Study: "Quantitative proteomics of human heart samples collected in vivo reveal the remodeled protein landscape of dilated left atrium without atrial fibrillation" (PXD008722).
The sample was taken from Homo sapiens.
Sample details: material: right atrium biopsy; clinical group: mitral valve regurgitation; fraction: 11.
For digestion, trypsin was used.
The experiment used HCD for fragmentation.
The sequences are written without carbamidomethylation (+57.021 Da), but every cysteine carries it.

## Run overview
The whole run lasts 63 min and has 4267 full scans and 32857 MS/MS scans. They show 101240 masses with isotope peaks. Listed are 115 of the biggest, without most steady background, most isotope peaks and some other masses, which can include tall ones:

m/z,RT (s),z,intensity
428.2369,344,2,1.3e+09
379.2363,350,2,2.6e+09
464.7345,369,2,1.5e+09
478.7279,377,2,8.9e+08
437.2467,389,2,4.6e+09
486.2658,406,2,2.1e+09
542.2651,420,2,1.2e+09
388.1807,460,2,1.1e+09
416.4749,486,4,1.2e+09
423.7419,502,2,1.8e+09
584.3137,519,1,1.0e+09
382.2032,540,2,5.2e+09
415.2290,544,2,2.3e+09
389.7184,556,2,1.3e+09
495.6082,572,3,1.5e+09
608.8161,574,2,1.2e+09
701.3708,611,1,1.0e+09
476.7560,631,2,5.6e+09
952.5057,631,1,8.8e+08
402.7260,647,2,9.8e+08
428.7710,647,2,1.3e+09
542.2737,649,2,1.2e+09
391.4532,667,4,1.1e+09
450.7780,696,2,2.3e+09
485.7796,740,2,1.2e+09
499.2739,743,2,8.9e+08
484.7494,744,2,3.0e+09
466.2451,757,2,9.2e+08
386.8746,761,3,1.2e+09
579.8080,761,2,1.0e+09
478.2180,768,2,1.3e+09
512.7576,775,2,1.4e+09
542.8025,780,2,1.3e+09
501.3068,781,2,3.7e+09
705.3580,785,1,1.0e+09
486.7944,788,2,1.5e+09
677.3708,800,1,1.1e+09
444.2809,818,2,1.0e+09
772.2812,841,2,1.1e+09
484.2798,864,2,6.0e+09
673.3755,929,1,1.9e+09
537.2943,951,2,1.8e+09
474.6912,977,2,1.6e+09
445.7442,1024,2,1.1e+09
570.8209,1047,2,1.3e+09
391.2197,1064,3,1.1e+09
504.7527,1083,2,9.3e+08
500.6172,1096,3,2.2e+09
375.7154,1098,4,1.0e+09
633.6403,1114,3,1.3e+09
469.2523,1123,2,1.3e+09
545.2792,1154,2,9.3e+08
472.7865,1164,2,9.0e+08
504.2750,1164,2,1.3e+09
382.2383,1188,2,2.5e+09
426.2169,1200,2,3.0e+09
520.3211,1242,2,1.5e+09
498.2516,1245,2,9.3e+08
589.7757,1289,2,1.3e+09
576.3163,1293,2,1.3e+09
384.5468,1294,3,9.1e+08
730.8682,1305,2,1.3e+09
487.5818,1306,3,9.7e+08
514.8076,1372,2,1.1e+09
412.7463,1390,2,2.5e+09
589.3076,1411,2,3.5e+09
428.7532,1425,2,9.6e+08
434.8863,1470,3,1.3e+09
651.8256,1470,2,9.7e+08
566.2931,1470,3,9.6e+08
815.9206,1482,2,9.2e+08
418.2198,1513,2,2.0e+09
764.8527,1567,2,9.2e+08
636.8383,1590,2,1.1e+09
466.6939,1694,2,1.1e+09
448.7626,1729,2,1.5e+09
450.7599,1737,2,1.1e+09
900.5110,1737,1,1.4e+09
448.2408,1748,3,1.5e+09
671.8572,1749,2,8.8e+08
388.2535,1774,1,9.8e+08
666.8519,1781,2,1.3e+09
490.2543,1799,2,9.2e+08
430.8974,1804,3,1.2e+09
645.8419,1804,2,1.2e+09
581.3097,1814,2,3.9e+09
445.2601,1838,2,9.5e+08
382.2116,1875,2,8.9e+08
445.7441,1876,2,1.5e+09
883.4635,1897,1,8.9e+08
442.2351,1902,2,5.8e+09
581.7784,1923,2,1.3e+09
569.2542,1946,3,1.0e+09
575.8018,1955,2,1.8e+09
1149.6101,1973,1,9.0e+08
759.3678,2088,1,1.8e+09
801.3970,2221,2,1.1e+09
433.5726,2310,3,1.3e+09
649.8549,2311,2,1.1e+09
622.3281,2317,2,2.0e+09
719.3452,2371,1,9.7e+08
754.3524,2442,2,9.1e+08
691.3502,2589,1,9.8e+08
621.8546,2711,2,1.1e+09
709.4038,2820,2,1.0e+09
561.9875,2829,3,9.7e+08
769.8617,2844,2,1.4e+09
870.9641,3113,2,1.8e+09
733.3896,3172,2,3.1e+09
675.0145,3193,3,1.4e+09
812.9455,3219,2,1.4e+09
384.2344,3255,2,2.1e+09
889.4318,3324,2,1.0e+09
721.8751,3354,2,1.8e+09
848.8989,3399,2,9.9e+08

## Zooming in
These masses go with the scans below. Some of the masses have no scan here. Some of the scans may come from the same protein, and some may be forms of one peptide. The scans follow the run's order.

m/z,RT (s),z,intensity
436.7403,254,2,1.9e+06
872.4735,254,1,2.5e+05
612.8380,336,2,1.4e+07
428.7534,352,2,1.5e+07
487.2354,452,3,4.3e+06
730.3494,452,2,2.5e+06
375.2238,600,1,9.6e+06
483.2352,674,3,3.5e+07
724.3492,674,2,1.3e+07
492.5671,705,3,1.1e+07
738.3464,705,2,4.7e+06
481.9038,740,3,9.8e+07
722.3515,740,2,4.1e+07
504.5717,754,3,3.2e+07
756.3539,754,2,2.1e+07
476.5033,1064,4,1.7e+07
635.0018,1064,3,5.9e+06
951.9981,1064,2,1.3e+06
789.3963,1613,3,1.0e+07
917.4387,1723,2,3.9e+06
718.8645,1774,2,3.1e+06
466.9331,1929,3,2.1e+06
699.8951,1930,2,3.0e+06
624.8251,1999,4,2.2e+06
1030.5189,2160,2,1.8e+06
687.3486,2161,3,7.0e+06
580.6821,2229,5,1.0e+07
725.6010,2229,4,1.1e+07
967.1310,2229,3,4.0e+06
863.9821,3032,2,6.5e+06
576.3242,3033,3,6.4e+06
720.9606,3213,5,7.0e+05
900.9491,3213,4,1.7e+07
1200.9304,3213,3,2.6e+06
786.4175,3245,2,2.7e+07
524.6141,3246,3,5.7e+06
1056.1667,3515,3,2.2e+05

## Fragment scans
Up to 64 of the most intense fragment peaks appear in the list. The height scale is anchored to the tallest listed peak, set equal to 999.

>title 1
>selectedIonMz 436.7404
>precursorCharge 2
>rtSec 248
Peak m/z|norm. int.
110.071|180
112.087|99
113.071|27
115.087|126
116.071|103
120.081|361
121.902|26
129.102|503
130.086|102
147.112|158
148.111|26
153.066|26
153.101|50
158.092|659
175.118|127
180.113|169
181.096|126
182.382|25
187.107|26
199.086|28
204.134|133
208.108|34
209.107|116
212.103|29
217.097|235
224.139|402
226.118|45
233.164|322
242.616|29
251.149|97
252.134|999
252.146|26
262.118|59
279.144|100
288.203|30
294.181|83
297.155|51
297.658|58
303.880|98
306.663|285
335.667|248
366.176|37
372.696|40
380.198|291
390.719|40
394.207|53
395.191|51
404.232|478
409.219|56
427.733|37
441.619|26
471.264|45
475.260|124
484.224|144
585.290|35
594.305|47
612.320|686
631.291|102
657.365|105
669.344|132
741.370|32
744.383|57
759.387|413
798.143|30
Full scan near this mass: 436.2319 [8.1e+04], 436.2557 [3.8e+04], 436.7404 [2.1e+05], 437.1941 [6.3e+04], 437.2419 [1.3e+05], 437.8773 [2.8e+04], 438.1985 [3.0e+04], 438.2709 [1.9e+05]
Putative peptide: IFHRDGK [very likely]
Annotation: 110.071 -> H immonium, 112.087 -> R-17 immonium, 120.081 -> F immonium, 129.102 -> y1-18, 130.086 -> y1-17, 147.112 -> y1, 187.107 -> y2-17, 204.134 -> y2, 233.164 -> a2, 297.658 -> y5-18(2+), 306.663 -> y5(2+), 380.198 -> y6(2+), 427.733 -> parent-18(2+), 475.260 -> y4, 594.305 -> y5-18, 612.320 -> y5, 669.344 -> b5, 741.370 -> y6-18, 759.387 -> y6

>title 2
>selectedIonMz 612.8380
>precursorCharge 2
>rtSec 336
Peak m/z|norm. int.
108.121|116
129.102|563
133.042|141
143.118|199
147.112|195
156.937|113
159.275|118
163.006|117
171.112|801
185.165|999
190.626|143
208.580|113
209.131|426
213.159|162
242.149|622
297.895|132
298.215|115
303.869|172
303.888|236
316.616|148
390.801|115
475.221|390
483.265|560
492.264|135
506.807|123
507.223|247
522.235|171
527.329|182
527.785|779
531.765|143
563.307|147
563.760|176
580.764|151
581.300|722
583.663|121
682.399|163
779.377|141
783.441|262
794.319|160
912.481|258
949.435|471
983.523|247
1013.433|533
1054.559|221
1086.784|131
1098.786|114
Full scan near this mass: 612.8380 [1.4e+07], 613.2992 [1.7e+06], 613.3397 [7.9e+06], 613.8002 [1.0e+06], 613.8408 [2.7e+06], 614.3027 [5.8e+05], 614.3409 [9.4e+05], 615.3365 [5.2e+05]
Putative peptide: VAAAETAKHQAK [near certain]
Annotation: 129.102 -> y1-18, 143.118 -> a2, 147.112 -> y1, 171.112 -> b2, 242.149 -> b3, 483.265 -> y4, 492.264 -> y9(2+), 527.785 -> y10(2+), 563.307 -> y11(2+), 682.399 -> y6, 783.441 -> y7, 912.481 -> y8, 983.523 -> y9, 1054.559 -> y10

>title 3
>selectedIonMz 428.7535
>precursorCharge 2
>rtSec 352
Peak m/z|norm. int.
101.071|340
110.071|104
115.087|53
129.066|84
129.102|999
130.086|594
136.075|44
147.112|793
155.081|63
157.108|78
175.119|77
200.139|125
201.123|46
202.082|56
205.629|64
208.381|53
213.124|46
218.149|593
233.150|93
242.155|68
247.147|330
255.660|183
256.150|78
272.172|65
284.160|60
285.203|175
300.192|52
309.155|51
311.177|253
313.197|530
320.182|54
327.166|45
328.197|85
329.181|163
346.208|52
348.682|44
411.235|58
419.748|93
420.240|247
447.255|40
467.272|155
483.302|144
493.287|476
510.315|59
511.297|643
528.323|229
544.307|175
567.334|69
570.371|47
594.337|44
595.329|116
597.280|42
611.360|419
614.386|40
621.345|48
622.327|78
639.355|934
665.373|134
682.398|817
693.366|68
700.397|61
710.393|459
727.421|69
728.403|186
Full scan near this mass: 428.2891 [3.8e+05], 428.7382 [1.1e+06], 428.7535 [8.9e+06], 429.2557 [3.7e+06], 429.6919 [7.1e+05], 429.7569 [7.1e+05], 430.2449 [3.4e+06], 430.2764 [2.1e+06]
Putative peptide: RGVPTQAK [near certain]
Annotation: 101.071 -> Q immonium, 129.102 -> y1-18, 130.086 -> y1-17, 147.112 -> y1, 200.139 -> y2-18, 201.123 -> y2-17, 205.629 -> b4(2+), 218.149 -> y2, 247.147 -> b5-18(2+), 256.150 -> b5(2+), 285.203 -> a3, 309.155 -> int PTQ-18, 311.177 -> b6-18(2+), 313.197 -> b3, 320.182 -> b6(2+), 327.166 -> int PTQ, 328.197 -> y3-18, 329.181 -> y3-17, 346.208 -> y3, 419.748 -> parent-18(2+), 420.240 -> parent-17(2+), 447.255 -> y4, 483.302 -> a5, 493.287 -> b5-18, 511.297 -> b5, 544.307 -> y5, 611.360 -> a6, 621.345 -> b6-18, 622.327 -> b6-17, 639.355 -> b6, 682.398 -> a7, 693.366 -> b7-17, 700.397 -> y7, 710.393 -> b7

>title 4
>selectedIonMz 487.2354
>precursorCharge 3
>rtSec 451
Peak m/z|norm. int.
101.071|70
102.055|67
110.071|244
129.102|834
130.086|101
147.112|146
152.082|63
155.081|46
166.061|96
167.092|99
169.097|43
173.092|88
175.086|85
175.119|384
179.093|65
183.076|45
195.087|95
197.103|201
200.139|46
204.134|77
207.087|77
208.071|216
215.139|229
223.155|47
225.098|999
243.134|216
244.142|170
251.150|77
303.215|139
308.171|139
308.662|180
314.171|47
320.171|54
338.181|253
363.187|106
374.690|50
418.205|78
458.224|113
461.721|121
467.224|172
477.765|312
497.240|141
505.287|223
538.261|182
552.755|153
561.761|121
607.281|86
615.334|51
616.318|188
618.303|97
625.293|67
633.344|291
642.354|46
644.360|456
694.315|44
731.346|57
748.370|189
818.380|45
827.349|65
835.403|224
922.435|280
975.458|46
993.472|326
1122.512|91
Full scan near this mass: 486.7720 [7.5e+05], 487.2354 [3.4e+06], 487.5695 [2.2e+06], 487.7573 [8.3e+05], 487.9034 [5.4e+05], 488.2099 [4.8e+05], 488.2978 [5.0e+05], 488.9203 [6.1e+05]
Putative peptide: SHLEASSDQW[Oxidation]KR [very likely]
Annotation: 101.071 -> Q immonium, 102.055 -> E immonium, 110.071 -> H immonium, 175.119 -> y1, 197.103 -> a2, 207.087 -> b2-18, 215.139 -> int LE-28, 223.155 -> int HL-28, 225.098 -> b2, 243.134 -> int LE, 251.150 -> int HL, 303.215 -> y2, 308.662 -> y4-17(2+), 314.171 -> int LEA, 320.171 -> b3-18, 338.181 -> b3, 374.690 -> y5(2+), 418.205 -> y6(2+), 458.224 -> y11(3+), 461.721 -> y7(2+), 467.224 -> b4, 497.240 -> y8(2+), 505.287 -> y3, 538.261 -> b5, 552.755 -> y9-18(2+), 561.761 -> y9(2+), 607.281 -> b6-18, 615.334 -> y4-18, 616.318 -> y4-17, 618.303 -> y10(2+), 625.293 -> b6, 633.344 -> y4, 694.315 -> b7-18, 731.346 -> y5-17, 748.370 -> y5, 818.380 -> y6-17, 827.349 -> b8, 835.403 -> y6, 922.435 -> y7, 975.458 -> y8-18, 993.472 -> y8, 1122.512 -> y9

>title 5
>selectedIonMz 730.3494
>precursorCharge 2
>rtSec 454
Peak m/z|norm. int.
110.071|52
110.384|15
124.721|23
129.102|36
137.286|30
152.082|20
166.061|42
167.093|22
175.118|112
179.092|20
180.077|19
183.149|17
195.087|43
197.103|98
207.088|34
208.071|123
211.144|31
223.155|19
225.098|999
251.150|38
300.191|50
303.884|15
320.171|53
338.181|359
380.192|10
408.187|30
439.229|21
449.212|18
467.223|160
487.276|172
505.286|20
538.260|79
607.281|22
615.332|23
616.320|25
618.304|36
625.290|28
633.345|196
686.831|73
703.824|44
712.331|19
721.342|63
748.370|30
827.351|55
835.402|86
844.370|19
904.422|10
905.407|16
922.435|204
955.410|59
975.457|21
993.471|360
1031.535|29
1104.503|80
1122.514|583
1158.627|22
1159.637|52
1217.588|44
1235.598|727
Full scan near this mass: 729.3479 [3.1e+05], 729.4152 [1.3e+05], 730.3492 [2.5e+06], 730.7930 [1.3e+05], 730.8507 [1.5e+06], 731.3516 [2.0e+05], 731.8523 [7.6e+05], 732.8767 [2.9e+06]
The same neutral mass as scan 4, in a different charge state and at about the same time. Shared peaks include that scan's y3, y4, y5, y6, y7, y8, y9 and y10(2+).
Putative peptide: SHLEASSDQW[Oxidation]KR [likely]
Annotation: 110.071 -> H immonium, 175.118 -> y1, 197.103 -> a2, 207.088 -> b2-18, 223.155 -> int HL-28, 225.098 -> b2, 251.150 -> int HL, 320.171 -> b3-18, 338.181 -> b3, 380.192 -> int HLE, 439.229 -> a4, 449.212 -> b4-18, 467.223 -> b4, 487.276 -> y3-18, 505.286 -> y3, 538.260 -> b5, 607.281 -> b6-18, 615.332 -> y4-18, 616.320 -> y4-17, 618.304 -> y10(2+), 625.290 -> b6, 633.345 -> y4, 686.831 -> y11(2+), 712.331 -> b7, 721.342 -> parent-18(2+), 748.370 -> y5, 827.351 -> b8, 835.402 -> y6, 904.422 -> y7-18, 905.407 -> y7-17, 922.435 -> y7, 955.410 -> b9, 975.457 -> y8-18, 993.471 -> y8, 1104.503 -> y9-18, 1122.514 -> y9, 1217.588 -> y10-18, 1235.598 -> y10

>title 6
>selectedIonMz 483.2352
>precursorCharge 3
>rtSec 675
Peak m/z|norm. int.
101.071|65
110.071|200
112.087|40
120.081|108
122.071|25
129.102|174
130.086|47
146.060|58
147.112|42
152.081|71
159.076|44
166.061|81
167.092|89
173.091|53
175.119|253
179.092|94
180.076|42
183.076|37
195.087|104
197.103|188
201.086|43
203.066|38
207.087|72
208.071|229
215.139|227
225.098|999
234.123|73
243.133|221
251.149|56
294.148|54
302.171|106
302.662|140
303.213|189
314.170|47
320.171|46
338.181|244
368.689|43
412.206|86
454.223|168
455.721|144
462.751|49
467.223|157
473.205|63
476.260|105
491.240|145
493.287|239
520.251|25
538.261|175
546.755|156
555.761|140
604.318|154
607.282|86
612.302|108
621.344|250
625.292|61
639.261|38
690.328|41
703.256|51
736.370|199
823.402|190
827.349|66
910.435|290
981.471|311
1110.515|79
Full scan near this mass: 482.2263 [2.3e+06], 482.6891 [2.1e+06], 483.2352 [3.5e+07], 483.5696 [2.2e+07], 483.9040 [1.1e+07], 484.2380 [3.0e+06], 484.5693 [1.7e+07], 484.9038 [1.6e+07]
Compared with scan 4, the neutral mass is about 12.00 Da lighter. Recurring here: that scan's b2, b3, b4, b5, b6, b8, y1 and y2. Moved by the same mass, divided by the ion's charge: scan 4's y3 to 493.287, y4 to 621.344, y5 to 736.370, y5(2+) to 368.689, y6 to 823.402.
Putative peptide: SHLEASSDQW[Trp->Kynurenin]KR [very likely]
Annotation: 101.071 -> Q immonium, 110.071 -> H immonium, 112.087 -> R-17 immonium, 159.076 -> int AS, 173.091 -> int EA-28, 175.119 -> y1, 183.076 -> int EA-18, 197.103 -> a2, 201.086 -> int EA, 203.066 -> int SD, 207.087 -> b2-18, 215.139 -> int LE-28, 225.098 -> b2, 243.133 -> int LE, 251.149 -> int HL, 302.662 -> y4-17(2+), 303.213 -> y2, 314.170 -> int LEA, 320.171 -> b3-18, 338.181 -> b3, 368.689 -> y5(2+), 412.206 -> y6(2+), 454.223 -> y11(3+), 455.721 -> y7(2+), 467.223 -> b4, 476.260 -> y3-17, 491.240 -> y8(2+), 493.287 -> y3, 520.251 -> b5-18, 538.261 -> b5, 546.755 -> y9-18(2+), 555.761 -> y9(2+), 604.318 -> y4-17, 607.282 -> b6-18, 612.302 -> y10(2+), 621.344 -> y4, 625.292 -> b6, 736.370 -> y5, 823.402 -> y6, 827.349 -> b8, 910.435 -> y7, 981.471 -> y8, 1110.515 -> y9

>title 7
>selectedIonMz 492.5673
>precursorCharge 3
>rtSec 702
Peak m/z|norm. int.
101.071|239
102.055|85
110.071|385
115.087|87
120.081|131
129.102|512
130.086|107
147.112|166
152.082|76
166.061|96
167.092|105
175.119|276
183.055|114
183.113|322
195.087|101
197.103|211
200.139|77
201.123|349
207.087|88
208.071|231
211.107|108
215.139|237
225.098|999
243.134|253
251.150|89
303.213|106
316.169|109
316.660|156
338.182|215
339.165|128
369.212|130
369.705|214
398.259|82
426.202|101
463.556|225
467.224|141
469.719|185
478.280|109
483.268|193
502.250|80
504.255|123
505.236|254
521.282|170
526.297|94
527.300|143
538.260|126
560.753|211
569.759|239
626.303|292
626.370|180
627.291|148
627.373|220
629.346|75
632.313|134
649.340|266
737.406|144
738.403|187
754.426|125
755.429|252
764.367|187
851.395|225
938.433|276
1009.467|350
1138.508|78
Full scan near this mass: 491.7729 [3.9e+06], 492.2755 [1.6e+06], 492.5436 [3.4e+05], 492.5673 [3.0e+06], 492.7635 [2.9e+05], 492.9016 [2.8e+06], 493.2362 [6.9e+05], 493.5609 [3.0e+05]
Against scan 4, this peptide measures about 16.00 Da heavier. Shared peaks include scan 4's b2, b3, b4, b5, y1 and y2. Shifted by that mass, divided by the ion's charge: that scan's y3 to 521.282, y4 to 649.340, y5 to 764.367, y6 to 851.395, y6(2+) to 426.202.
Putative peptide: SHLEASSDQW[Dioxidation]KR [very likely]
Annotation: 101.071 -> Q immonium, 102.055 -> E immonium, 110.071 -> H immonium, 175.119 -> y1, 197.103 -> a2, 207.087 -> b2-18, 215.139 -> int LE-28, 225.098 -> b2, 243.134 -> int LE, 251.150 -> int HL, 303.213 -> y2, 316.660 -> y4-17(2+), 338.182 -> b3, 426.202 -> y6(2+), 463.556 -> y11(3+), 467.224 -> b4, 469.719 -> y7(2+), 504.255 -> y3-17, 505.236 -> y8(2+), 521.282 -> y3, 538.260 -> b5, 560.753 -> y9-18(2+), 569.759 -> y9(2+), 626.303 -> y10(2+), 632.313 -> y4-17, 649.340 -> y4, 764.367 -> y5, 851.395 -> y6, 938.433 -> y7, 1009.467 -> y8, 1138.508 -> y9

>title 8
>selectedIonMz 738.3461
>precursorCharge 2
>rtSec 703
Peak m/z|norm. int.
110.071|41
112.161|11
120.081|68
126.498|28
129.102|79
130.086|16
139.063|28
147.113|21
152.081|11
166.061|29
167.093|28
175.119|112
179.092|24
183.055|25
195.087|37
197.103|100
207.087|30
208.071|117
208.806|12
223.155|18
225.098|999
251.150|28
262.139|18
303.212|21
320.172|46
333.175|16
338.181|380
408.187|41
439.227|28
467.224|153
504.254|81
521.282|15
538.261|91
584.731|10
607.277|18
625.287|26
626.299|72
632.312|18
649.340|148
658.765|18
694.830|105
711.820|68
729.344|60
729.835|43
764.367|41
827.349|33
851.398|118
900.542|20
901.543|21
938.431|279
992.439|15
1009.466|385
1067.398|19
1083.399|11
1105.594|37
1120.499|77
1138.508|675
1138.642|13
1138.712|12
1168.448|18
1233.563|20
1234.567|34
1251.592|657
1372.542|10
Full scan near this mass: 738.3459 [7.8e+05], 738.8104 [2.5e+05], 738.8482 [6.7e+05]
The same neutral mass as scan 7, in a different charge state and at about the same time. Recurring here: scan 7's y3, y4, y5, y6, y7, y8, y9 and y10(2+).
Putative peptide: SHLEASSDQW[Dioxidation]KR [very likely]
Annotation: 110.071 -> H immonium, 175.119 -> y1, 197.103 -> a2, 207.087 -> b2-18, 223.155 -> int HL-28, 225.098 -> b2, 251.150 -> int HL, 303.212 -> y2, 320.172 -> b3-18, 338.181 -> b3, 439.227 -> a4, 467.224 -> b4, 504.254 -> y3-17, 521.282 -> y3, 538.261 -> b5, 607.277 -> b6-18, 625.287 -> b6, 626.299 -> y10(2+), 632.312 -> y4-17, 649.340 -> y4, 694.830 -> y11(2+), 729.344 -> parent-18(2+), 729.835 -> parent-17(2+), 764.367 -> y5, 827.349 -> b8, 851.398 -> y6, 938.431 -> y7, 992.439 -> y8-17, 1009.466 -> y8, 1120.499 -> y9-18, 1138.508 -> y9, 1234.567 -> y10-17, 1251.592 -> y10

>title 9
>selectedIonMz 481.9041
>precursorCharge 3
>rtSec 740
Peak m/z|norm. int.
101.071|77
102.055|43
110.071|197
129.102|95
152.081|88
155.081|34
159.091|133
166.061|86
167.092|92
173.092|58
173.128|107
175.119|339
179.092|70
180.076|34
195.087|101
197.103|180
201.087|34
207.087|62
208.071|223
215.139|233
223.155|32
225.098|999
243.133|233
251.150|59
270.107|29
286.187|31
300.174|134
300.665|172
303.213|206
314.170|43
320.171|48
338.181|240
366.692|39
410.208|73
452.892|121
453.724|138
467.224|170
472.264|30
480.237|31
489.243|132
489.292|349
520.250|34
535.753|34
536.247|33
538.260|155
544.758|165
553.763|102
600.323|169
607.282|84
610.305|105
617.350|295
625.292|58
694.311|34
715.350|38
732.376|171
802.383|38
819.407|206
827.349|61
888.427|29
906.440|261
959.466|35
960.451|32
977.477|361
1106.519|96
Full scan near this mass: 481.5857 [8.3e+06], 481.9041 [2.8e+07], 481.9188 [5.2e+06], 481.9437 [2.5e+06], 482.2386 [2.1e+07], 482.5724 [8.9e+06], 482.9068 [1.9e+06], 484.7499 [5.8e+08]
Compared with scan 6, this peptide measures about 3.99 Da lighter. The peaks in common include that scan's b2, b3, b4, b5, b6, b8, y1 and y2. Moved by the same mass, divided by the ion's charge: that scan's y3 to 489.292, y4 to 617.350, y5 to 732.376, y5(2+) to 366.692, y6 to 819.407.
Putative peptide: SHLEASSDQWKR [near certain]
Annotation: 101.071 -> Q immonium, 102.055 -> E immonium, 110.071 -> H immonium, 159.091 -> W immonium, 173.092 -> int EA-28, 175.119 -> y1, 197.103 -> a2, 201.087 -> int EA, 207.087 -> b2-18, 215.139 -> int LE-28, 223.155 -> int HL-28, 225.098 -> b2, 243.133 -> int LE, 251.150 -> int HL, 286.187 -> y2-17, 300.665 -> y4-17(2+), 303.213 -> y2, 314.170 -> int LEA, 320.171 -> b3-18, 338.181 -> b3, 366.692 -> y5(2+), 410.208 -> y6(2+), 452.892 -> y11(3+), 453.724 -> y7(2+), 467.224 -> b4, 472.264 -> y3-17, 480.237 -> y8-18(2+), 489.243 -> y8(2+), 489.292 -> y3, 520.250 -> b5-18, 538.260 -> b5, 544.758 -> y9-18(2+), 553.763 -> y9(2+), 600.323 -> y4-17, 607.282 -> b6-18, 610.305 -> y10(2+), 617.350 -> y4, 625.292 -> b6, 694.311 -> b7-18, 715.350 -> y5-17, 732.376 -> y5, 802.383 -> y6-17, 819.407 -> y6, 827.349 -> b8, 888.427 -> y7-18, 906.440 -> y7, 959.466 -> y8-18, 960.451 -> y8-17, 977.477 -> y8, 1106.519 -> y9

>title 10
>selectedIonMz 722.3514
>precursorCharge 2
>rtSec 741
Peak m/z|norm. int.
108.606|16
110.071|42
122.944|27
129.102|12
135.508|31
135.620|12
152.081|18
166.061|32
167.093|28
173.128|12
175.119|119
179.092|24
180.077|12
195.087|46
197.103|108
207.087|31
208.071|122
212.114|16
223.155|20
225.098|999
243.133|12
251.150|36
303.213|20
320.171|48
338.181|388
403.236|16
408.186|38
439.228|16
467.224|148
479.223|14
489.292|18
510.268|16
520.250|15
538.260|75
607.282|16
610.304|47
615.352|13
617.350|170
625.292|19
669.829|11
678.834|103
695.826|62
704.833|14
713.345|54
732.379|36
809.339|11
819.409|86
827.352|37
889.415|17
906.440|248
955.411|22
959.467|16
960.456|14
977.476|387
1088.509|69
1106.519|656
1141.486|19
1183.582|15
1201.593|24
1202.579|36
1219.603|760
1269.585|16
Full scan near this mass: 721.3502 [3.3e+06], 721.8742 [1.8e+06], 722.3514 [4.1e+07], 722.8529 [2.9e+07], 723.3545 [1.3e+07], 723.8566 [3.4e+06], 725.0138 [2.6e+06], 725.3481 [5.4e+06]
The same neutral mass as scan 9, at another charge and at about the same time. Shared peaks include scan 9's y3, y4, y5, y6, y7, y8, y9 and y10(2+).
Putative peptide: SHLEASSDQWKR [near certain]
Annotation: 110.071 -> H immonium, 175.119 -> y1, 197.103 -> a2, 207.087 -> b2-18, 223.155 -> int HL-28, 225.098 -> b2, 243.133 -> int LE, 251.150 -> int HL, 303.213 -> y2, 320.171 -> b3-18, 338.181 -> b3, 439.228 -> a4, 467.224 -> b4, 489.292 -> y3, 510.268 -> a5, 520.250 -> b5-18, 538.260 -> b5, 607.282 -> b6-18, 610.304 -> y10(2+), 617.350 -> y4, 625.292 -> b6, 669.829 -> y11-18(2+), 678.834 -> y11(2+), 713.345 -> parent-18(2+), 732.379 -> y5, 809.339 -> b8-18, 819.409 -> y6, 827.352 -> b8, 889.415 -> y7-17, 906.440 -> y7, 955.411 -> b9, 959.467 -> y8-18, 960.456 -> y8-17, 977.476 -> y8, 1088.509 -> y9-18, 1106.519 -> y9, 1141.486 -> b10, 1201.593 -> y10-18, 1202.579 -> y10-17, 1219.603 -> y10, 1269.585 -> b11

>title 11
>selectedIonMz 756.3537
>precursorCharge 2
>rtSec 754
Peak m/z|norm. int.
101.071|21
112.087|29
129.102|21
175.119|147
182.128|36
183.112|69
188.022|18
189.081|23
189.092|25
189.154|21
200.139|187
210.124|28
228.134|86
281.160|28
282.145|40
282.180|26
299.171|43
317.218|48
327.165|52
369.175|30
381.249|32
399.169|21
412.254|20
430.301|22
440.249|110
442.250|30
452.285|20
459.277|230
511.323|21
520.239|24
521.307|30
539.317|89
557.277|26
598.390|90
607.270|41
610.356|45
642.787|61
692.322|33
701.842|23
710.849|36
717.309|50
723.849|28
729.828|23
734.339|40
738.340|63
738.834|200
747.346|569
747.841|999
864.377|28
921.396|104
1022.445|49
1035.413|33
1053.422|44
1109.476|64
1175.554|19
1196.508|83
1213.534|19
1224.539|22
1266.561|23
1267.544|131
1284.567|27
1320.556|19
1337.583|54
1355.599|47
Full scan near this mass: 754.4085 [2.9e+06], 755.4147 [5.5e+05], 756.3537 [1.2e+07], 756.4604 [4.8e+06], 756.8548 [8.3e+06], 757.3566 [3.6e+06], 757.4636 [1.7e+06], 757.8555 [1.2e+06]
Putative peptide: QVASSTGFCDQRR [near certain]
Annotation: 101.071 -> a1, 112.087 -> R-17 immonium, 175.119 -> y1, 200.139 -> a2, 210.124 -> b2-18, 228.134 -> b2, 281.160 -> b3-18, 282.145 -> b3-17, 299.171 -> b3, 369.175 -> b4-17, 442.250 -> y3-17, 459.277 -> y3, 520.239 -> y8(2+), 557.277 -> y4-17, 607.270 -> y10(2+), 642.787 -> y11(2+), 692.322 -> y12(2+), 717.309 -> y5-17, 734.339 -> y5, 747.346 -> parent-18(2+), 747.841 -> parent-17(2+), 864.377 -> y6-17, 921.396 -> y7-17, 1022.445 -> y8-17, 1035.413 -> b10-18, 1053.422 -> b10, 1109.476 -> y9-17, 1196.508 -> y10-17, 1213.534 -> y10, 1266.561 -> y11-18, 1267.544 -> y11-17, 1284.567 -> y11, 1320.556 -> b12-17, 1337.583 -> b12

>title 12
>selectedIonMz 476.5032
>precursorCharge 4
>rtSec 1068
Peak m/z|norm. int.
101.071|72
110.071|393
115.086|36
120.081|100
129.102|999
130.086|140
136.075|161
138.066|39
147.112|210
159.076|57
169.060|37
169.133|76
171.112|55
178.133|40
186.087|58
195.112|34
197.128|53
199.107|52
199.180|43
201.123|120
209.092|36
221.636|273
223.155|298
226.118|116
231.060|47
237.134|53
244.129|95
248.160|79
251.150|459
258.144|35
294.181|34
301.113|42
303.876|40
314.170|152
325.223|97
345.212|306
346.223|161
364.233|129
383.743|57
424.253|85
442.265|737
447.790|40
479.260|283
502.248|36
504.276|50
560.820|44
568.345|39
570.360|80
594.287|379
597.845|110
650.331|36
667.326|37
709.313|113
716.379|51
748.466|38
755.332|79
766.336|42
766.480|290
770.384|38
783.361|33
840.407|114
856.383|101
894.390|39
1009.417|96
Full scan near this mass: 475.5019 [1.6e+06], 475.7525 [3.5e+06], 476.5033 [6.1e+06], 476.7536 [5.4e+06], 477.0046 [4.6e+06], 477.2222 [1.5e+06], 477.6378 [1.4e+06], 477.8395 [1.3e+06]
Putative peptide: HLLDDN[Deamidated]GQDKPVKPPTK [near certain]
Annotation: 101.071 -> Q immonium, 110.071 -> H immonium, 129.102 -> y1-18, 130.086 -> y1-17, 147.112 -> y1, 169.133 -> int PV-28, 171.112 -> int PT-28, 186.087 -> int GQ, 195.112 -> int PP, 197.128 -> int PV, 199.107 -> int PT, 221.636 -> y4(2+), 223.155 -> a2, 231.060 -> int DD, 244.129 -> int DK, 248.160 -> y2, 251.150 -> b2, 301.113 -> int N[Deamidated]GQ, 325.223 -> int KPV, 345.212 -> y3, 346.223 -> b3-18, 364.233 -> b3, 383.743 -> y7(2+), 424.253 -> y4-18, 442.265 -> y4, 447.790 -> y8(2+), 479.260 -> b4, 560.820 -> y10-17(2+), 570.360 -> y5, 594.287 -> b5, 597.845 -> y11(2+), 667.326 -> b12(2+), 709.313 -> b6, 748.466 -> y7-18, 766.336 -> b7, 766.480 -> y7, 770.384 -> y14(2+), 894.390 -> b8, 1009.417 -> b9

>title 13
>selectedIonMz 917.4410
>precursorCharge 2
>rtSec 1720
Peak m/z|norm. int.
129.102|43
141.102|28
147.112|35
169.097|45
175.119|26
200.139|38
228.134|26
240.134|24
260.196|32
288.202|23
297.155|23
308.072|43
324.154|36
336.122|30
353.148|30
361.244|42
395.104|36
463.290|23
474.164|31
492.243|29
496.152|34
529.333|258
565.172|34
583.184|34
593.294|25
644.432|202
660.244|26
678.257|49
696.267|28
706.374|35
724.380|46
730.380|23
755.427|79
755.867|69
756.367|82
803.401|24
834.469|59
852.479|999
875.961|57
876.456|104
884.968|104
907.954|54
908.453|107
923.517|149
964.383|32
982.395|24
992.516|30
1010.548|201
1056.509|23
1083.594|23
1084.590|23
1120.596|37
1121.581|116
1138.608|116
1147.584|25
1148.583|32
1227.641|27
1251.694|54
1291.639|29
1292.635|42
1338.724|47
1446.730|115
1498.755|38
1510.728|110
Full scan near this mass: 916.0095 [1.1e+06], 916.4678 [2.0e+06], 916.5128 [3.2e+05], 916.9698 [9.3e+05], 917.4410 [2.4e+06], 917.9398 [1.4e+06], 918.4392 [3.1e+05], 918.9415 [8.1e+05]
Putative peptide: TSM[Oxidation]CSIQSAPPEPATLK [near certain]
Annotation: 129.102 -> y1-18, 141.102 -> int AP-28, 147.112 -> y1, 169.097 -> int AP, 260.196 -> y2, 308.072 -> int M[Oxidation]C, 324.154 -> int PPE, 336.122 -> b3, 361.244 -> y3, 395.104 -> int SM[Oxidation]C, 492.243 -> int PPEPA, 496.152 -> b4, 529.333 -> y5, 565.172 -> b5-18, 583.184 -> b5, 593.294 -> int PPEPAT, 678.257 -> b6-18, 696.267 -> b6, 755.427 -> y7, 834.469 -> y8-18, 852.479 -> y8, 923.517 -> y9, 964.383 -> b9-18, 982.395 -> b9, 1010.548 -> y10, 1120.596 -> y11-18, 1121.581 -> y11-17, 1138.608 -> y11, 1251.694 -> y12, 1338.724 -> y13, 1498.755 -> y14

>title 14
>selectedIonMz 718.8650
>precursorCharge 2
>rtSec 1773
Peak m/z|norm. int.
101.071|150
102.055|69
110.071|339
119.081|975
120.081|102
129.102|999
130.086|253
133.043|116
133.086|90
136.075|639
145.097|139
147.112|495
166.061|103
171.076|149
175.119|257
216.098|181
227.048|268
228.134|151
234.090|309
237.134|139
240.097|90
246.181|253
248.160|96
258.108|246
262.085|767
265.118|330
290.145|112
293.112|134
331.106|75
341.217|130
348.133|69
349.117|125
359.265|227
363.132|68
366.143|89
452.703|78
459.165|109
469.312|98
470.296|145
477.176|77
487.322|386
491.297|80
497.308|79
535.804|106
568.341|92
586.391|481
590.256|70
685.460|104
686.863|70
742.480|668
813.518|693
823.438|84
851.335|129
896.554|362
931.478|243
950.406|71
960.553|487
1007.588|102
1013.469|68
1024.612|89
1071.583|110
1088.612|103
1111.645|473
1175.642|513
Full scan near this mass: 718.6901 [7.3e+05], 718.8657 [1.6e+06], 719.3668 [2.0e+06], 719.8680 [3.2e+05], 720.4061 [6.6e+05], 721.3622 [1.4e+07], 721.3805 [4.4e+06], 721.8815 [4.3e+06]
Putative peptide: TCSQM[Oxidation]AGVVQLVK [near certain]
Annotation: 101.071 -> Q immonium, 129.102 -> y1-18, 130.086 -> y1-17, 133.043 -> C(cam) immonium, 147.112 -> y1, 216.098 -> int SQ, 228.134 -> int VQ, 234.090 -> a2, 246.181 -> y2, 262.085 -> b2, 331.106 -> b3-18, 341.217 -> int VQL, 349.117 -> b3, 359.265 -> y3, 363.132 -> int SQM[Oxidation], 459.165 -> b4-18, 469.312 -> y4-18, 470.296 -> y4-17, 477.176 -> b4, 487.322 -> y4, 586.391 -> y5, 685.460 -> y6, 686.863 -> parent-64(2+), 742.480 -> y7, 813.518 -> y8, 851.335 -> b8, 896.554 -> y9-64, 950.406 -> b9, 960.553 -> y9, 1024.612 -> y10-64, 1071.583 -> y10-17, 1088.612 -> y10, 1111.645 -> y11-64, 1175.642 -> y11

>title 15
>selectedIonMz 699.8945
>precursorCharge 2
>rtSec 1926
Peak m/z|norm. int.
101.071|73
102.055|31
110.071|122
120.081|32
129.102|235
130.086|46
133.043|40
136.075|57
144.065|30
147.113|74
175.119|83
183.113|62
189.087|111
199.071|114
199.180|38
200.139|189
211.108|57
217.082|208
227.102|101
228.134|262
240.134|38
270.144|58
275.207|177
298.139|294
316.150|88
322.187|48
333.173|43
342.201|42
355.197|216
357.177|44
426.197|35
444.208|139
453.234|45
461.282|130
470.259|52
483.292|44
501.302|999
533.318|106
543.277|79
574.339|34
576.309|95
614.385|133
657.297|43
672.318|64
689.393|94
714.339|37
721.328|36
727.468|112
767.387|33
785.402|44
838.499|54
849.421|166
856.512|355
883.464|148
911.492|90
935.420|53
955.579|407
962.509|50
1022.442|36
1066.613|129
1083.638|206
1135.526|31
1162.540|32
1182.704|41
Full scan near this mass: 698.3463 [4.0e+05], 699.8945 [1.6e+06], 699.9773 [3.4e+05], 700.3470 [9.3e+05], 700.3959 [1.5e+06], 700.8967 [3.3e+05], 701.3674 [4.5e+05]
Putative peptide: DTVQVELIPEKK [near certain]
Annotation: 101.071 -> Q immonium, 102.055 -> E immonium, 129.102 -> y1-18, 130.086 -> y1-17, 147.113 -> y1, 189.087 -> a2, 199.071 -> b2-18, 200.139 -> int VQ-28, 217.082 -> b2, 227.102 -> int PE, 228.134 -> int VQ, 275.207 -> y2, 298.139 -> b3-18, 316.150 -> b3, 342.201 -> int VEL, 355.197 -> int PEK, 357.177 -> int QVE, 426.197 -> b4-18, 444.208 -> b4, 470.259 -> int QVEL, 483.292 -> y4-18, 501.302 -> y4, 533.318 -> y9-18(2+), 543.277 -> b5, 614.385 -> y5, 672.318 -> b6, 727.468 -> y6, 767.387 -> b7-18, 785.402 -> b7, 838.499 -> y7-18, 856.512 -> y7, 955.579 -> y8, 1066.613 -> y9-17, 1083.638 -> y9, 1182.704 -> y10

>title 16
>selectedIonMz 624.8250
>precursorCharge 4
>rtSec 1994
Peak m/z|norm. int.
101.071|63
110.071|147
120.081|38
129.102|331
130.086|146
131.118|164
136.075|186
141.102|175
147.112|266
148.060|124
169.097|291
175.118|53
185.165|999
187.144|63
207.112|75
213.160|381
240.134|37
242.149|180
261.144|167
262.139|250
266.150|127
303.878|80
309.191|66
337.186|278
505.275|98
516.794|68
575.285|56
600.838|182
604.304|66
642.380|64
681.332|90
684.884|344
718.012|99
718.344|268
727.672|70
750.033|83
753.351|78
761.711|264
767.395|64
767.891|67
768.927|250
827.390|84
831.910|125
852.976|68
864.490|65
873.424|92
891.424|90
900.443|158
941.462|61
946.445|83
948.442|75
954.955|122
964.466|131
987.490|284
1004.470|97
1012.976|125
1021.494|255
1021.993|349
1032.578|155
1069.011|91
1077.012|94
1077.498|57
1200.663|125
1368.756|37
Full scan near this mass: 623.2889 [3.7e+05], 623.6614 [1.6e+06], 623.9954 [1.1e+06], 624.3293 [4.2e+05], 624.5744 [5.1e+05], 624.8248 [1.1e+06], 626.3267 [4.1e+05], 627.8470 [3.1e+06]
Putative peptide: IVLQNGAHEVFNHREVNYIDK at M+1 [very likely]
Annotation: 101.071 -> Q immonium, 110.071 -> H immonium, 120.081 -> F immonium, 129.102 -> y1-18, 130.086 -> y1-17, 136.075 -> Y immonium, 147.112 -> y1, 185.165 -> a2, 213.160 -> b2, 262.139 -> y2, 681.332 -> y17(3+), 761.711 -> y19(3+), 767.395 -> y12(2+), 767.891 -> y12(2+) 13C, 831.910 -> y13(2+), 900.443 -> y14(2+), 964.466 -> y16(2+), 1012.976 -> y17-17(2+), 1021.494 -> y17(2+), 1021.993 -> y17(2+) 13C, 1077.012 -> y18-17(2+)

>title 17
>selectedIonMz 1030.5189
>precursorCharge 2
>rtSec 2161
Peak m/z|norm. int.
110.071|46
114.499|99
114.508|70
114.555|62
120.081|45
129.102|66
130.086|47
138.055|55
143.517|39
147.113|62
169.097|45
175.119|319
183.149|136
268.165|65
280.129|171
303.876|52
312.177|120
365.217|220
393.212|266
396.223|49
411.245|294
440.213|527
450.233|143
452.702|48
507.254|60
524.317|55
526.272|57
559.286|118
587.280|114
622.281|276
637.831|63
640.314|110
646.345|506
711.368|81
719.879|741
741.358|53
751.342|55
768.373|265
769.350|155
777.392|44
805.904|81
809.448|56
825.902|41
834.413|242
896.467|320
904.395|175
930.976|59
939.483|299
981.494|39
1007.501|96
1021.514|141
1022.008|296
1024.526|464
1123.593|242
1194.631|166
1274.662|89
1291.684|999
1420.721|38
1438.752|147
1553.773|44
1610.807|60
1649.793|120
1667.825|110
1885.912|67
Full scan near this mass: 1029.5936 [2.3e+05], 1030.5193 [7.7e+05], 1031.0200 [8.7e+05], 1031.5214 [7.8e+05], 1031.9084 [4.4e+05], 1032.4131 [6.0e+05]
Putative peptide: [Gln->pyro-Glu]-QAPIGGDFPAVQKQNDVHR [near certain]
Annotation: 110.071 -> H immonium, 120.081 -> F immonium, 169.097 -> int AP, 175.119 -> y1, 268.165 -> int PIG, 280.129 -> b3, 312.177 -> y2, 365.217 -> a4, 393.212 -> b4, 396.223 -> int PAVQ, 411.245 -> y3, 440.213 -> int PIGGD, 450.233 -> b5, 507.254 -> b6, 524.317 -> int PAVQK, 526.272 -> y4, 587.280 -> int PIGGDF, 622.281 -> b7, 637.831 -> b13-18(2+), 640.314 -> y5, 646.345 -> y11(2+), 711.368 -> y12-17(2+), 719.879 -> y12(2+), 741.358 -> a8, 751.342 -> b8-18, 768.373 -> y6, 769.350 -> b8, 777.392 -> y13(2+), 805.904 -> y14(2+), 825.902 -> y15-17(2+), 834.413 -> y15(2+), 896.467 -> y7, 930.976 -> y17-17(2+), 939.483 -> y17(2+), 1007.501 -> y8-17, 1021.514 -> parent-18(2+), 1022.008 -> parent-17(2+), 1024.526 -> y8, 1123.593 -> y9, 1194.631 -> y10, 1291.684 -> y11, 1420.721 -> b14, 1438.752 -> y12, 1553.773 -> y13, 1610.807 -> y14, 1649.793 -> b16, 1667.825 -> y15, 1885.912 -> b18

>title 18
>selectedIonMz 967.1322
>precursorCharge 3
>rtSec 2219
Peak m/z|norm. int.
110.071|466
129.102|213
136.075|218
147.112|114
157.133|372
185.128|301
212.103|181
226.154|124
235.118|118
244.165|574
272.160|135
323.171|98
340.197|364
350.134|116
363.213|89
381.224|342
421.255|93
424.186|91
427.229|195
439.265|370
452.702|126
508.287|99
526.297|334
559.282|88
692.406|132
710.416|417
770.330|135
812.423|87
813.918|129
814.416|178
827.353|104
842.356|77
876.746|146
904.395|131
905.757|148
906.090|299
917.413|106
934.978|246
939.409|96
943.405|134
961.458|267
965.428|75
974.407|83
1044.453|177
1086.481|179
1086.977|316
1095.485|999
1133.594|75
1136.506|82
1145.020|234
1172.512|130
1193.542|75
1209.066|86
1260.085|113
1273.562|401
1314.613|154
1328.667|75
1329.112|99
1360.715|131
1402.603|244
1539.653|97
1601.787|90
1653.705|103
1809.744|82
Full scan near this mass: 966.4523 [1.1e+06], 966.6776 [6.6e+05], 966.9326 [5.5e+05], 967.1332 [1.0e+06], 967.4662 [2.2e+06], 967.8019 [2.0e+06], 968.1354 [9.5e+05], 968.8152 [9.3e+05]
Putative peptide: AISPNKVPYYINHETQTTCWDHPK [near certain]
Annotation: 110.071 -> H immonium, 129.102 -> y1-18, 136.075 -> Y immonium, 147.112 -> y1, 157.133 -> a2, 185.128 -> b2, 212.103 -> int PN, 226.154 -> y2-18, 235.118 -> int HP, 244.165 -> y2, 272.160 -> b3, 340.197 -> int PNK, 363.213 -> y3-18, 381.224 -> y3, 424.186 -> int PYY, 427.229 -> int SPNK, 439.265 -> int PNKV, 692.406 -> b7-18, 710.416 -> b7, 770.330 -> y12(2+), 813.918 -> b14(2+), 814.416 -> b14(2+) 13C, 827.353 -> y13(2+), 842.356 -> y6, 876.746 -> y21(3+), 905.757 -> y22(3+), 906.090 -> y22(3+) 13C, 943.405 -> y7, 961.458 -> parent-17(3+), 965.428 -> y15(2+), 1044.453 -> y8, 1086.481 -> y17-18(2+), 1086.977 -> y17-17(2+), 1095.485 -> y17(2+), 1133.594 -> b10, 1136.506 -> y18-17(2+), 1145.020 -> y18(2+), 1172.512 -> y9, 1209.066 -> y19(2+), 1260.085 -> b21(2+), 1273.562 -> y10, 1314.613 -> y21(2+), 1360.715 -> b12, 1402.603 -> y11, 1539.653 -> y12, 1653.705 -> y13

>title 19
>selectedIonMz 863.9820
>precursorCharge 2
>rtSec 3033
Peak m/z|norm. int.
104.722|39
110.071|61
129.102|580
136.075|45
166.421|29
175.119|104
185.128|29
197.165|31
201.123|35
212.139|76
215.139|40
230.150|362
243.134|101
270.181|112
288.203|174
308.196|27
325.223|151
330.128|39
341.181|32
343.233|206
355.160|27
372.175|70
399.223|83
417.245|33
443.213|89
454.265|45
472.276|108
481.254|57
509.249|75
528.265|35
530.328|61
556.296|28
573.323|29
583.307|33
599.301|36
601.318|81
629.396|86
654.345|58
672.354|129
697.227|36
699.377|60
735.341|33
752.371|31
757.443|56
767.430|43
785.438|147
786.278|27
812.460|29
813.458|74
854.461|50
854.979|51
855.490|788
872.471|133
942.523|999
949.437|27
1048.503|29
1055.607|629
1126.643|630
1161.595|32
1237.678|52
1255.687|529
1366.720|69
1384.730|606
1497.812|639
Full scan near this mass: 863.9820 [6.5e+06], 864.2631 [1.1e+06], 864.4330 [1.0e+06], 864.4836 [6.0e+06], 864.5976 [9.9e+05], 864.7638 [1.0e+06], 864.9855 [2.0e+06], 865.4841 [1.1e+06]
Putative peptide: TKLEEALSPEVLELR [near certain]
Annotation: 175.119 -> y1, 185.128 -> int AL, 201.123 -> int LS, 212.139 -> b2-18, 215.139 -> int LE-28, 230.150 -> b2, 243.134 -> int LE, 288.203 -> y2, 325.223 -> b3-18, 330.128 -> int EEA, 343.233 -> b3, 372.175 -> int LEE, 417.245 -> y3, 443.213 -> int LEEA, 454.265 -> b4-18, 472.276 -> b4, 530.328 -> y4, 573.323 -> a5, 583.307 -> b5-18, 601.318 -> b5, 629.396 -> y5, 654.345 -> b6-18, 672.354 -> b6, 757.443 -> a7, 767.430 -> b7-18, 785.438 -> b7, 813.458 -> y14(2+), 854.461 -> b8-18, 854.979 -> parent-18(2+), 855.490 -> y7, 872.471 -> b8, 942.523 -> y8, 1055.607 -> y9, 1126.643 -> y10, 1237.678 -> y11-18, 1255.687 -> y11, 1366.720 -> y12-18, 1384.730 -> y12, 1497.812 -> y13

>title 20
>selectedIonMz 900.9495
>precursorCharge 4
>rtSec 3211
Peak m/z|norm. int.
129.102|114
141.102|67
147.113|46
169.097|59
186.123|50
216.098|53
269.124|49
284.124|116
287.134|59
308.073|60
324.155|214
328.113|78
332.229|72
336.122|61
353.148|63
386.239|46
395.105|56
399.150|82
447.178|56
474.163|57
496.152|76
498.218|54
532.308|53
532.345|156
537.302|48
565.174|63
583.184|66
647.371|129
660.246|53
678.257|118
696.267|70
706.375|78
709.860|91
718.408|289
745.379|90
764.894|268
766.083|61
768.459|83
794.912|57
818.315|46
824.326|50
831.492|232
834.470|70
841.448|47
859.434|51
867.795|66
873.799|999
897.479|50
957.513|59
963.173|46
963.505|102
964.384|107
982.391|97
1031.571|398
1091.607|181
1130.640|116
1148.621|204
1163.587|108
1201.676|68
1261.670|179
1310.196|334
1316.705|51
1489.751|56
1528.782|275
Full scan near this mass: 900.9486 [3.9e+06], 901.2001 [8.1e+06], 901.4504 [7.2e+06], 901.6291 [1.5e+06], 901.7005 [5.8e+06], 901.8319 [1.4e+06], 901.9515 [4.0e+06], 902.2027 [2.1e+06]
Against scan 13, the neutral mass is about 1766.90 Da heavier. Recurring here: that scan's b3, b4, b5, b6, b9 and y1.
Putative peptide: TSM[Oxidation]CSIQSAPPEPATLKGTVPDDAVEALADSLGKK [near certain]
Annotation: 129.102 -> y1-18, 141.102 -> int AP-28, 147.113 -> y1, 169.097 -> int AP, 186.123 -> int KG, 216.098 -> int QS, 269.124 -> int QSA-18, 287.134 -> int QSA, 308.073 -> int M[Oxidation]C, 324.155 -> int PPE, 328.113 -> int PDD, 332.229 -> y3, 336.122 -> b3, 386.239 -> int KGTV, 395.105 -> int SM[Oxidation]C, 399.150 -> int PDDA, 496.152 -> b4, 498.218 -> int PDDAV, 532.345 -> y5, 565.174 -> b5-18, 583.184 -> b5, 647.371 -> y6, 678.257 -> b6-18, 696.267 -> b6, 718.408 -> y7, 764.894 -> y15(2+), 766.083 -> y23(3+), 824.326 -> b7, 831.492 -> y8, 841.448 -> y25(3+), 873.799 -> y26(3+), 897.479 -> y27(3+), 957.513 -> y19(2+), 964.384 -> b9-18, 982.391 -> b9, 1031.571 -> y10, 1130.640 -> y11, 1148.621 -> y23(2+), 1201.676 -> y12, 1261.670 -> y25(2+), 1310.196 -> y26(2+), 1316.705 -> y13, 1528.782 -> y15

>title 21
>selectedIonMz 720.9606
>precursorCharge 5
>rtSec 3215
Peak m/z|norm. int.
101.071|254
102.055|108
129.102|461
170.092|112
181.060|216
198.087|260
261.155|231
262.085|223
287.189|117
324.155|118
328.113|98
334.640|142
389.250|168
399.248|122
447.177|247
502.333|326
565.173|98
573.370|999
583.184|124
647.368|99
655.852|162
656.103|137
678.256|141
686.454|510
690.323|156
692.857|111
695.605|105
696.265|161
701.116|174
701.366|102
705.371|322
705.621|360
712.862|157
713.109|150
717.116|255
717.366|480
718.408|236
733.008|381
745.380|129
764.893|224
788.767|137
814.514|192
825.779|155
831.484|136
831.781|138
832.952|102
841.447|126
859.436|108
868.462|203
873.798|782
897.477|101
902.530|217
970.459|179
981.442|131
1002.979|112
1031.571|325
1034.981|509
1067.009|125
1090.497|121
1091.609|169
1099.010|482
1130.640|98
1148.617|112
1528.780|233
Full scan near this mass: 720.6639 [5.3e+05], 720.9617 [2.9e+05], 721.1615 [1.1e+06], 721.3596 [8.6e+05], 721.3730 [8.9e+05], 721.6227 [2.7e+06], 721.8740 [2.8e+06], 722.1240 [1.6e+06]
Same neutral mass as scan 20, in a different charge state and at about the same time. Recurring here: scan 20's y10, y11, y15, y15(2+), y23(2+), y25(3+), y26(3+) and y27(3+).
Putative peptide: TSM[Oxidation]CSIQSAPPEPATLKGTVPDDAVEALADSLGKK [very likely]
Annotation: 101.071 -> Q immonium, 102.055 -> E immonium, 129.102 -> y1-18, 324.155 -> int PPE, 328.113 -> int PDD, 565.173 -> b5-18, 583.184 -> b5, 647.368 -> y6, 678.256 -> b6-18, 696.265 -> b6, 718.408 -> y7, 764.893 -> y15(2+), 831.484 -> y8, 841.447 -> y25(3+), 873.798 -> y26(3+), 897.477 -> y27(3+), 902.530 -> y9, 1031.571 -> y10, 1130.640 -> y11, 1148.617 -> y23(2+), 1528.780 -> y15

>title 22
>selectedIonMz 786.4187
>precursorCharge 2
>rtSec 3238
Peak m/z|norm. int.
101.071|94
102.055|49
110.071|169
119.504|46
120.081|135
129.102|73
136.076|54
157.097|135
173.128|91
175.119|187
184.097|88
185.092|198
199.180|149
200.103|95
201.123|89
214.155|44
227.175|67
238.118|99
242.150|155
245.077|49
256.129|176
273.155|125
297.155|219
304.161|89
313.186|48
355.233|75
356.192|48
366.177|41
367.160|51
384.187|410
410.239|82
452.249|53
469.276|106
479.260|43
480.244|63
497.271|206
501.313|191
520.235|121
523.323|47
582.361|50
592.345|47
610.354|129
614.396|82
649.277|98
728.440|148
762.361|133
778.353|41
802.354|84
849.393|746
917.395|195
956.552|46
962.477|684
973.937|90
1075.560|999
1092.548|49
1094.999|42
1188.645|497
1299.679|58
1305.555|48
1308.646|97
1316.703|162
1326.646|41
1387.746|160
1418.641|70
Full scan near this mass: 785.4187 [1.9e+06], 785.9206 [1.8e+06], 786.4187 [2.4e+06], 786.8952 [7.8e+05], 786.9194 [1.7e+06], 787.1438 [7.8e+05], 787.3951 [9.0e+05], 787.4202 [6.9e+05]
Putative peptide: SPAQILISLESEER [near certain]
Annotation: 101.071 -> Q immonium, 102.055 -> E immonium, 157.097 -> a2, 173.128 -> int IS-28, 175.119 -> y1, 185.092 -> b2, 199.180 -> int IL-28, 200.103 -> int AQ, 201.123 -> int IS, 214.155 -> int QI-28, 227.175 -> int IL, 238.118 -> b3-18, 242.150 -> int QI, 256.129 -> b3, 297.155 -> int PAQ, 304.161 -> y2, 313.186 -> int AQI, 355.233 -> int QIL, 356.192 -> a4, 366.177 -> b4-18, 367.160 -> b4-17, 384.187 -> b4, 410.239 -> int PAQI, 469.276 -> a5, 479.260 -> b5-18, 480.244 -> b5-17, 497.271 -> b5, 520.235 -> y4, 523.323 -> int PAQIL, 582.361 -> a6, 592.345 -> b6-18, 610.354 -> b6, 649.277 -> y5, 762.361 -> y6, 849.393 -> y7, 962.477 -> y8, 1075.560 -> y9, 1188.645 -> y10, 1299.679 -> y11-17, 1316.703 -> y11, 1387.746 -> y12

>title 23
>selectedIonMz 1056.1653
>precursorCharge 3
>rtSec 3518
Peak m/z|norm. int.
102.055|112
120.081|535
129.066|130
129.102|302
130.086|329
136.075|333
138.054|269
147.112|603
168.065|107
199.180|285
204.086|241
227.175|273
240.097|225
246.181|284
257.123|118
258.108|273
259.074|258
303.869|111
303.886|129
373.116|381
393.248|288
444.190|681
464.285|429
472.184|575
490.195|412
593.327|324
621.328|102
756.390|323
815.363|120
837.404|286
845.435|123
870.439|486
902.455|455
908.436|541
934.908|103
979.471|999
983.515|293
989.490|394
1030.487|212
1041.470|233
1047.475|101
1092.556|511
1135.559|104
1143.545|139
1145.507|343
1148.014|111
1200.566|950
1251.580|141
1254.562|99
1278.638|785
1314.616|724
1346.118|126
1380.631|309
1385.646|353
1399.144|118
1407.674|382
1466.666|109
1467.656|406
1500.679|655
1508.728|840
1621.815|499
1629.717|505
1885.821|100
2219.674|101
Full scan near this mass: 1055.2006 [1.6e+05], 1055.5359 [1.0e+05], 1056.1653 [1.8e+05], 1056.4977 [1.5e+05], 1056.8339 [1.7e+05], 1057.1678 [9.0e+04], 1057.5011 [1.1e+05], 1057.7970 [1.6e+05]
Putative peptide: EQLPPMSEDFLLDALSEDFSGPQN[Deamidated]ASSLK [toss-up]; or EQLPPMSEDFLLDALSEDFSGPQ[Deamidated]NASSLK [long shot]
Annotation, taking the likeliest candidate: 102.055 -> a1, 120.081 -> F immonium, 129.102 -> y1-18, 130.086 -> y1-17, 147.112 -> y1, 240.097 -> b2-18, 258.108 -> b2, 845.435 -> y8, 902.455 -> y9, 989.490 -> y10, 1251.580 -> y12, 1380.631 -> y13, 1467.656 -> y14

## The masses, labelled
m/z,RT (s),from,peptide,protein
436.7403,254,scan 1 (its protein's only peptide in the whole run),IFHRDGK,PIK3R1 (rests on one peptide)
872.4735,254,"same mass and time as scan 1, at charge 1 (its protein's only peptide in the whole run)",IFHRDGK,PIK3R1 (rests on one peptide)
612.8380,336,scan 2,VAAAETAKHQAK,DMD (or a close relative)
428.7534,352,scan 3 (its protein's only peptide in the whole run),RGVPTQAK,TGFB1I1 (rests on one peptide)
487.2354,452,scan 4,SHLEASSDQW[Oxidation]KR,DMD
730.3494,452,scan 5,SHLEASSDQW[Oxidation]KR (uncertain),"DMD, if the peptide is right"
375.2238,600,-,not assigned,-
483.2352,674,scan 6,SHLEASSDQW[Trp->Kynurenin]KR,DMD
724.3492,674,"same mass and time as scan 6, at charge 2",SHLEASSDQW[Trp->Kynurenin]KR,DMD
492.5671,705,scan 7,SHLEASSDQW[Dioxidation]KR,DMD
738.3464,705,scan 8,SHLEASSDQW[Dioxidation]KR,DMD
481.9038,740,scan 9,SHLEASSDQWKR,DMD
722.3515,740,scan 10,SHLEASSDQWKR,DMD
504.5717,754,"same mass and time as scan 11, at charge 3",QVASSTGFCDQRR,DMD
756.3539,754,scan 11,QVASSTGFCDQRR,DMD
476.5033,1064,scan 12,HLLDDN[Deamidated]GQDKPVKPPTK,CAST
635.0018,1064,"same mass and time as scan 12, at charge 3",HLLDDN[Deamidated]GQDKPVKPPTK,CAST
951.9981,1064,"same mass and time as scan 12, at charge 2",HLLDDN[Deamidated]GQDKPVKPPTK,CAST
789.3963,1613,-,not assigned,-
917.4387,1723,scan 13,TSM[Oxidation]CSIQSAPPEPATLK,CAST
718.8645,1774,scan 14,TCSQM[Oxidation]AGVVQLVK,CCDC51
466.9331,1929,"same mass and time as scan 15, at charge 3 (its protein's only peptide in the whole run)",DTVQVELIPEKK,SNX8 (rests on one peptide)
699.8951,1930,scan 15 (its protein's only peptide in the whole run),DTVQVELIPEKK,SNX8 (rests on one peptide)
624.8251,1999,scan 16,IVLQNGAHEVFNHREVNYIDK at M+1,CRYZ
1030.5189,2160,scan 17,[Gln->pyro-Glu]-QAPIGGDFPAVQKQNDVHR,DMD
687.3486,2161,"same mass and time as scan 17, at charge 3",[Gln->pyro-Glu]-QAPIGGDFPAVQKQNDVHR,DMD
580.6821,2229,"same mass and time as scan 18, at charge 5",AISPNKVPYYINHETQTTCWDHPK,DMD
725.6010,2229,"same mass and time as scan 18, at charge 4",AISPNKVPYYINHETQTTCWDHPK,DMD
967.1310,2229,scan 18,AISPNKVPYYINHETQTTCWDHPK,DMD
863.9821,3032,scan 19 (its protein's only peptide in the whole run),TKLEEALSPEVLELR,BOLA1 (rests on one peptide)
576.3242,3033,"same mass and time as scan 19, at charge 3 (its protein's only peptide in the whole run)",TKLEEALSPEVLELR,BOLA1 (rests on one peptide)
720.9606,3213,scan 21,TSM[Oxidation]CSIQSAPPEPATLKGTVPDDAVEALADSLGKK,CAST
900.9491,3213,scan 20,TSM[Oxidation]CSIQSAPPEPATLKGTVPDDAVEALADSLGKK,CAST
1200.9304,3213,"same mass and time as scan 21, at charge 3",TSM[Oxidation]CSIQSAPPEPATLKGTVPDDAVEALADSLGKK,CAST
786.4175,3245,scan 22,SPAQILISLESEER,DMD
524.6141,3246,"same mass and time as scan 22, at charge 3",SPAQILISLESEER,DMD
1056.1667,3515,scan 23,EQLPPMSEDFLLDALSEDFSGPQN[Deamidated]ASSLK (site uncertain),CAST

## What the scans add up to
- Scans 2, 4, 6, 7, 8, 9, 10, 11, 17, 18 and 22: 6 peptides of Dystrophin (DMD, P11532). These scans cover residues 2798-2809, 2831-2849, 3064-3087, 3221-3233, 3301-3312 and 3490-3503 of its 3685 residues. 1 of the peptides could also come from a close relative. Scan 5 may belong here too.
- Scans 12, 13, 20, 21 and 23: 4 peptides of Calpastatin (CAST, P20810). These scans cover residues 410-444, 501-529 and 620-636 of its 708 residues.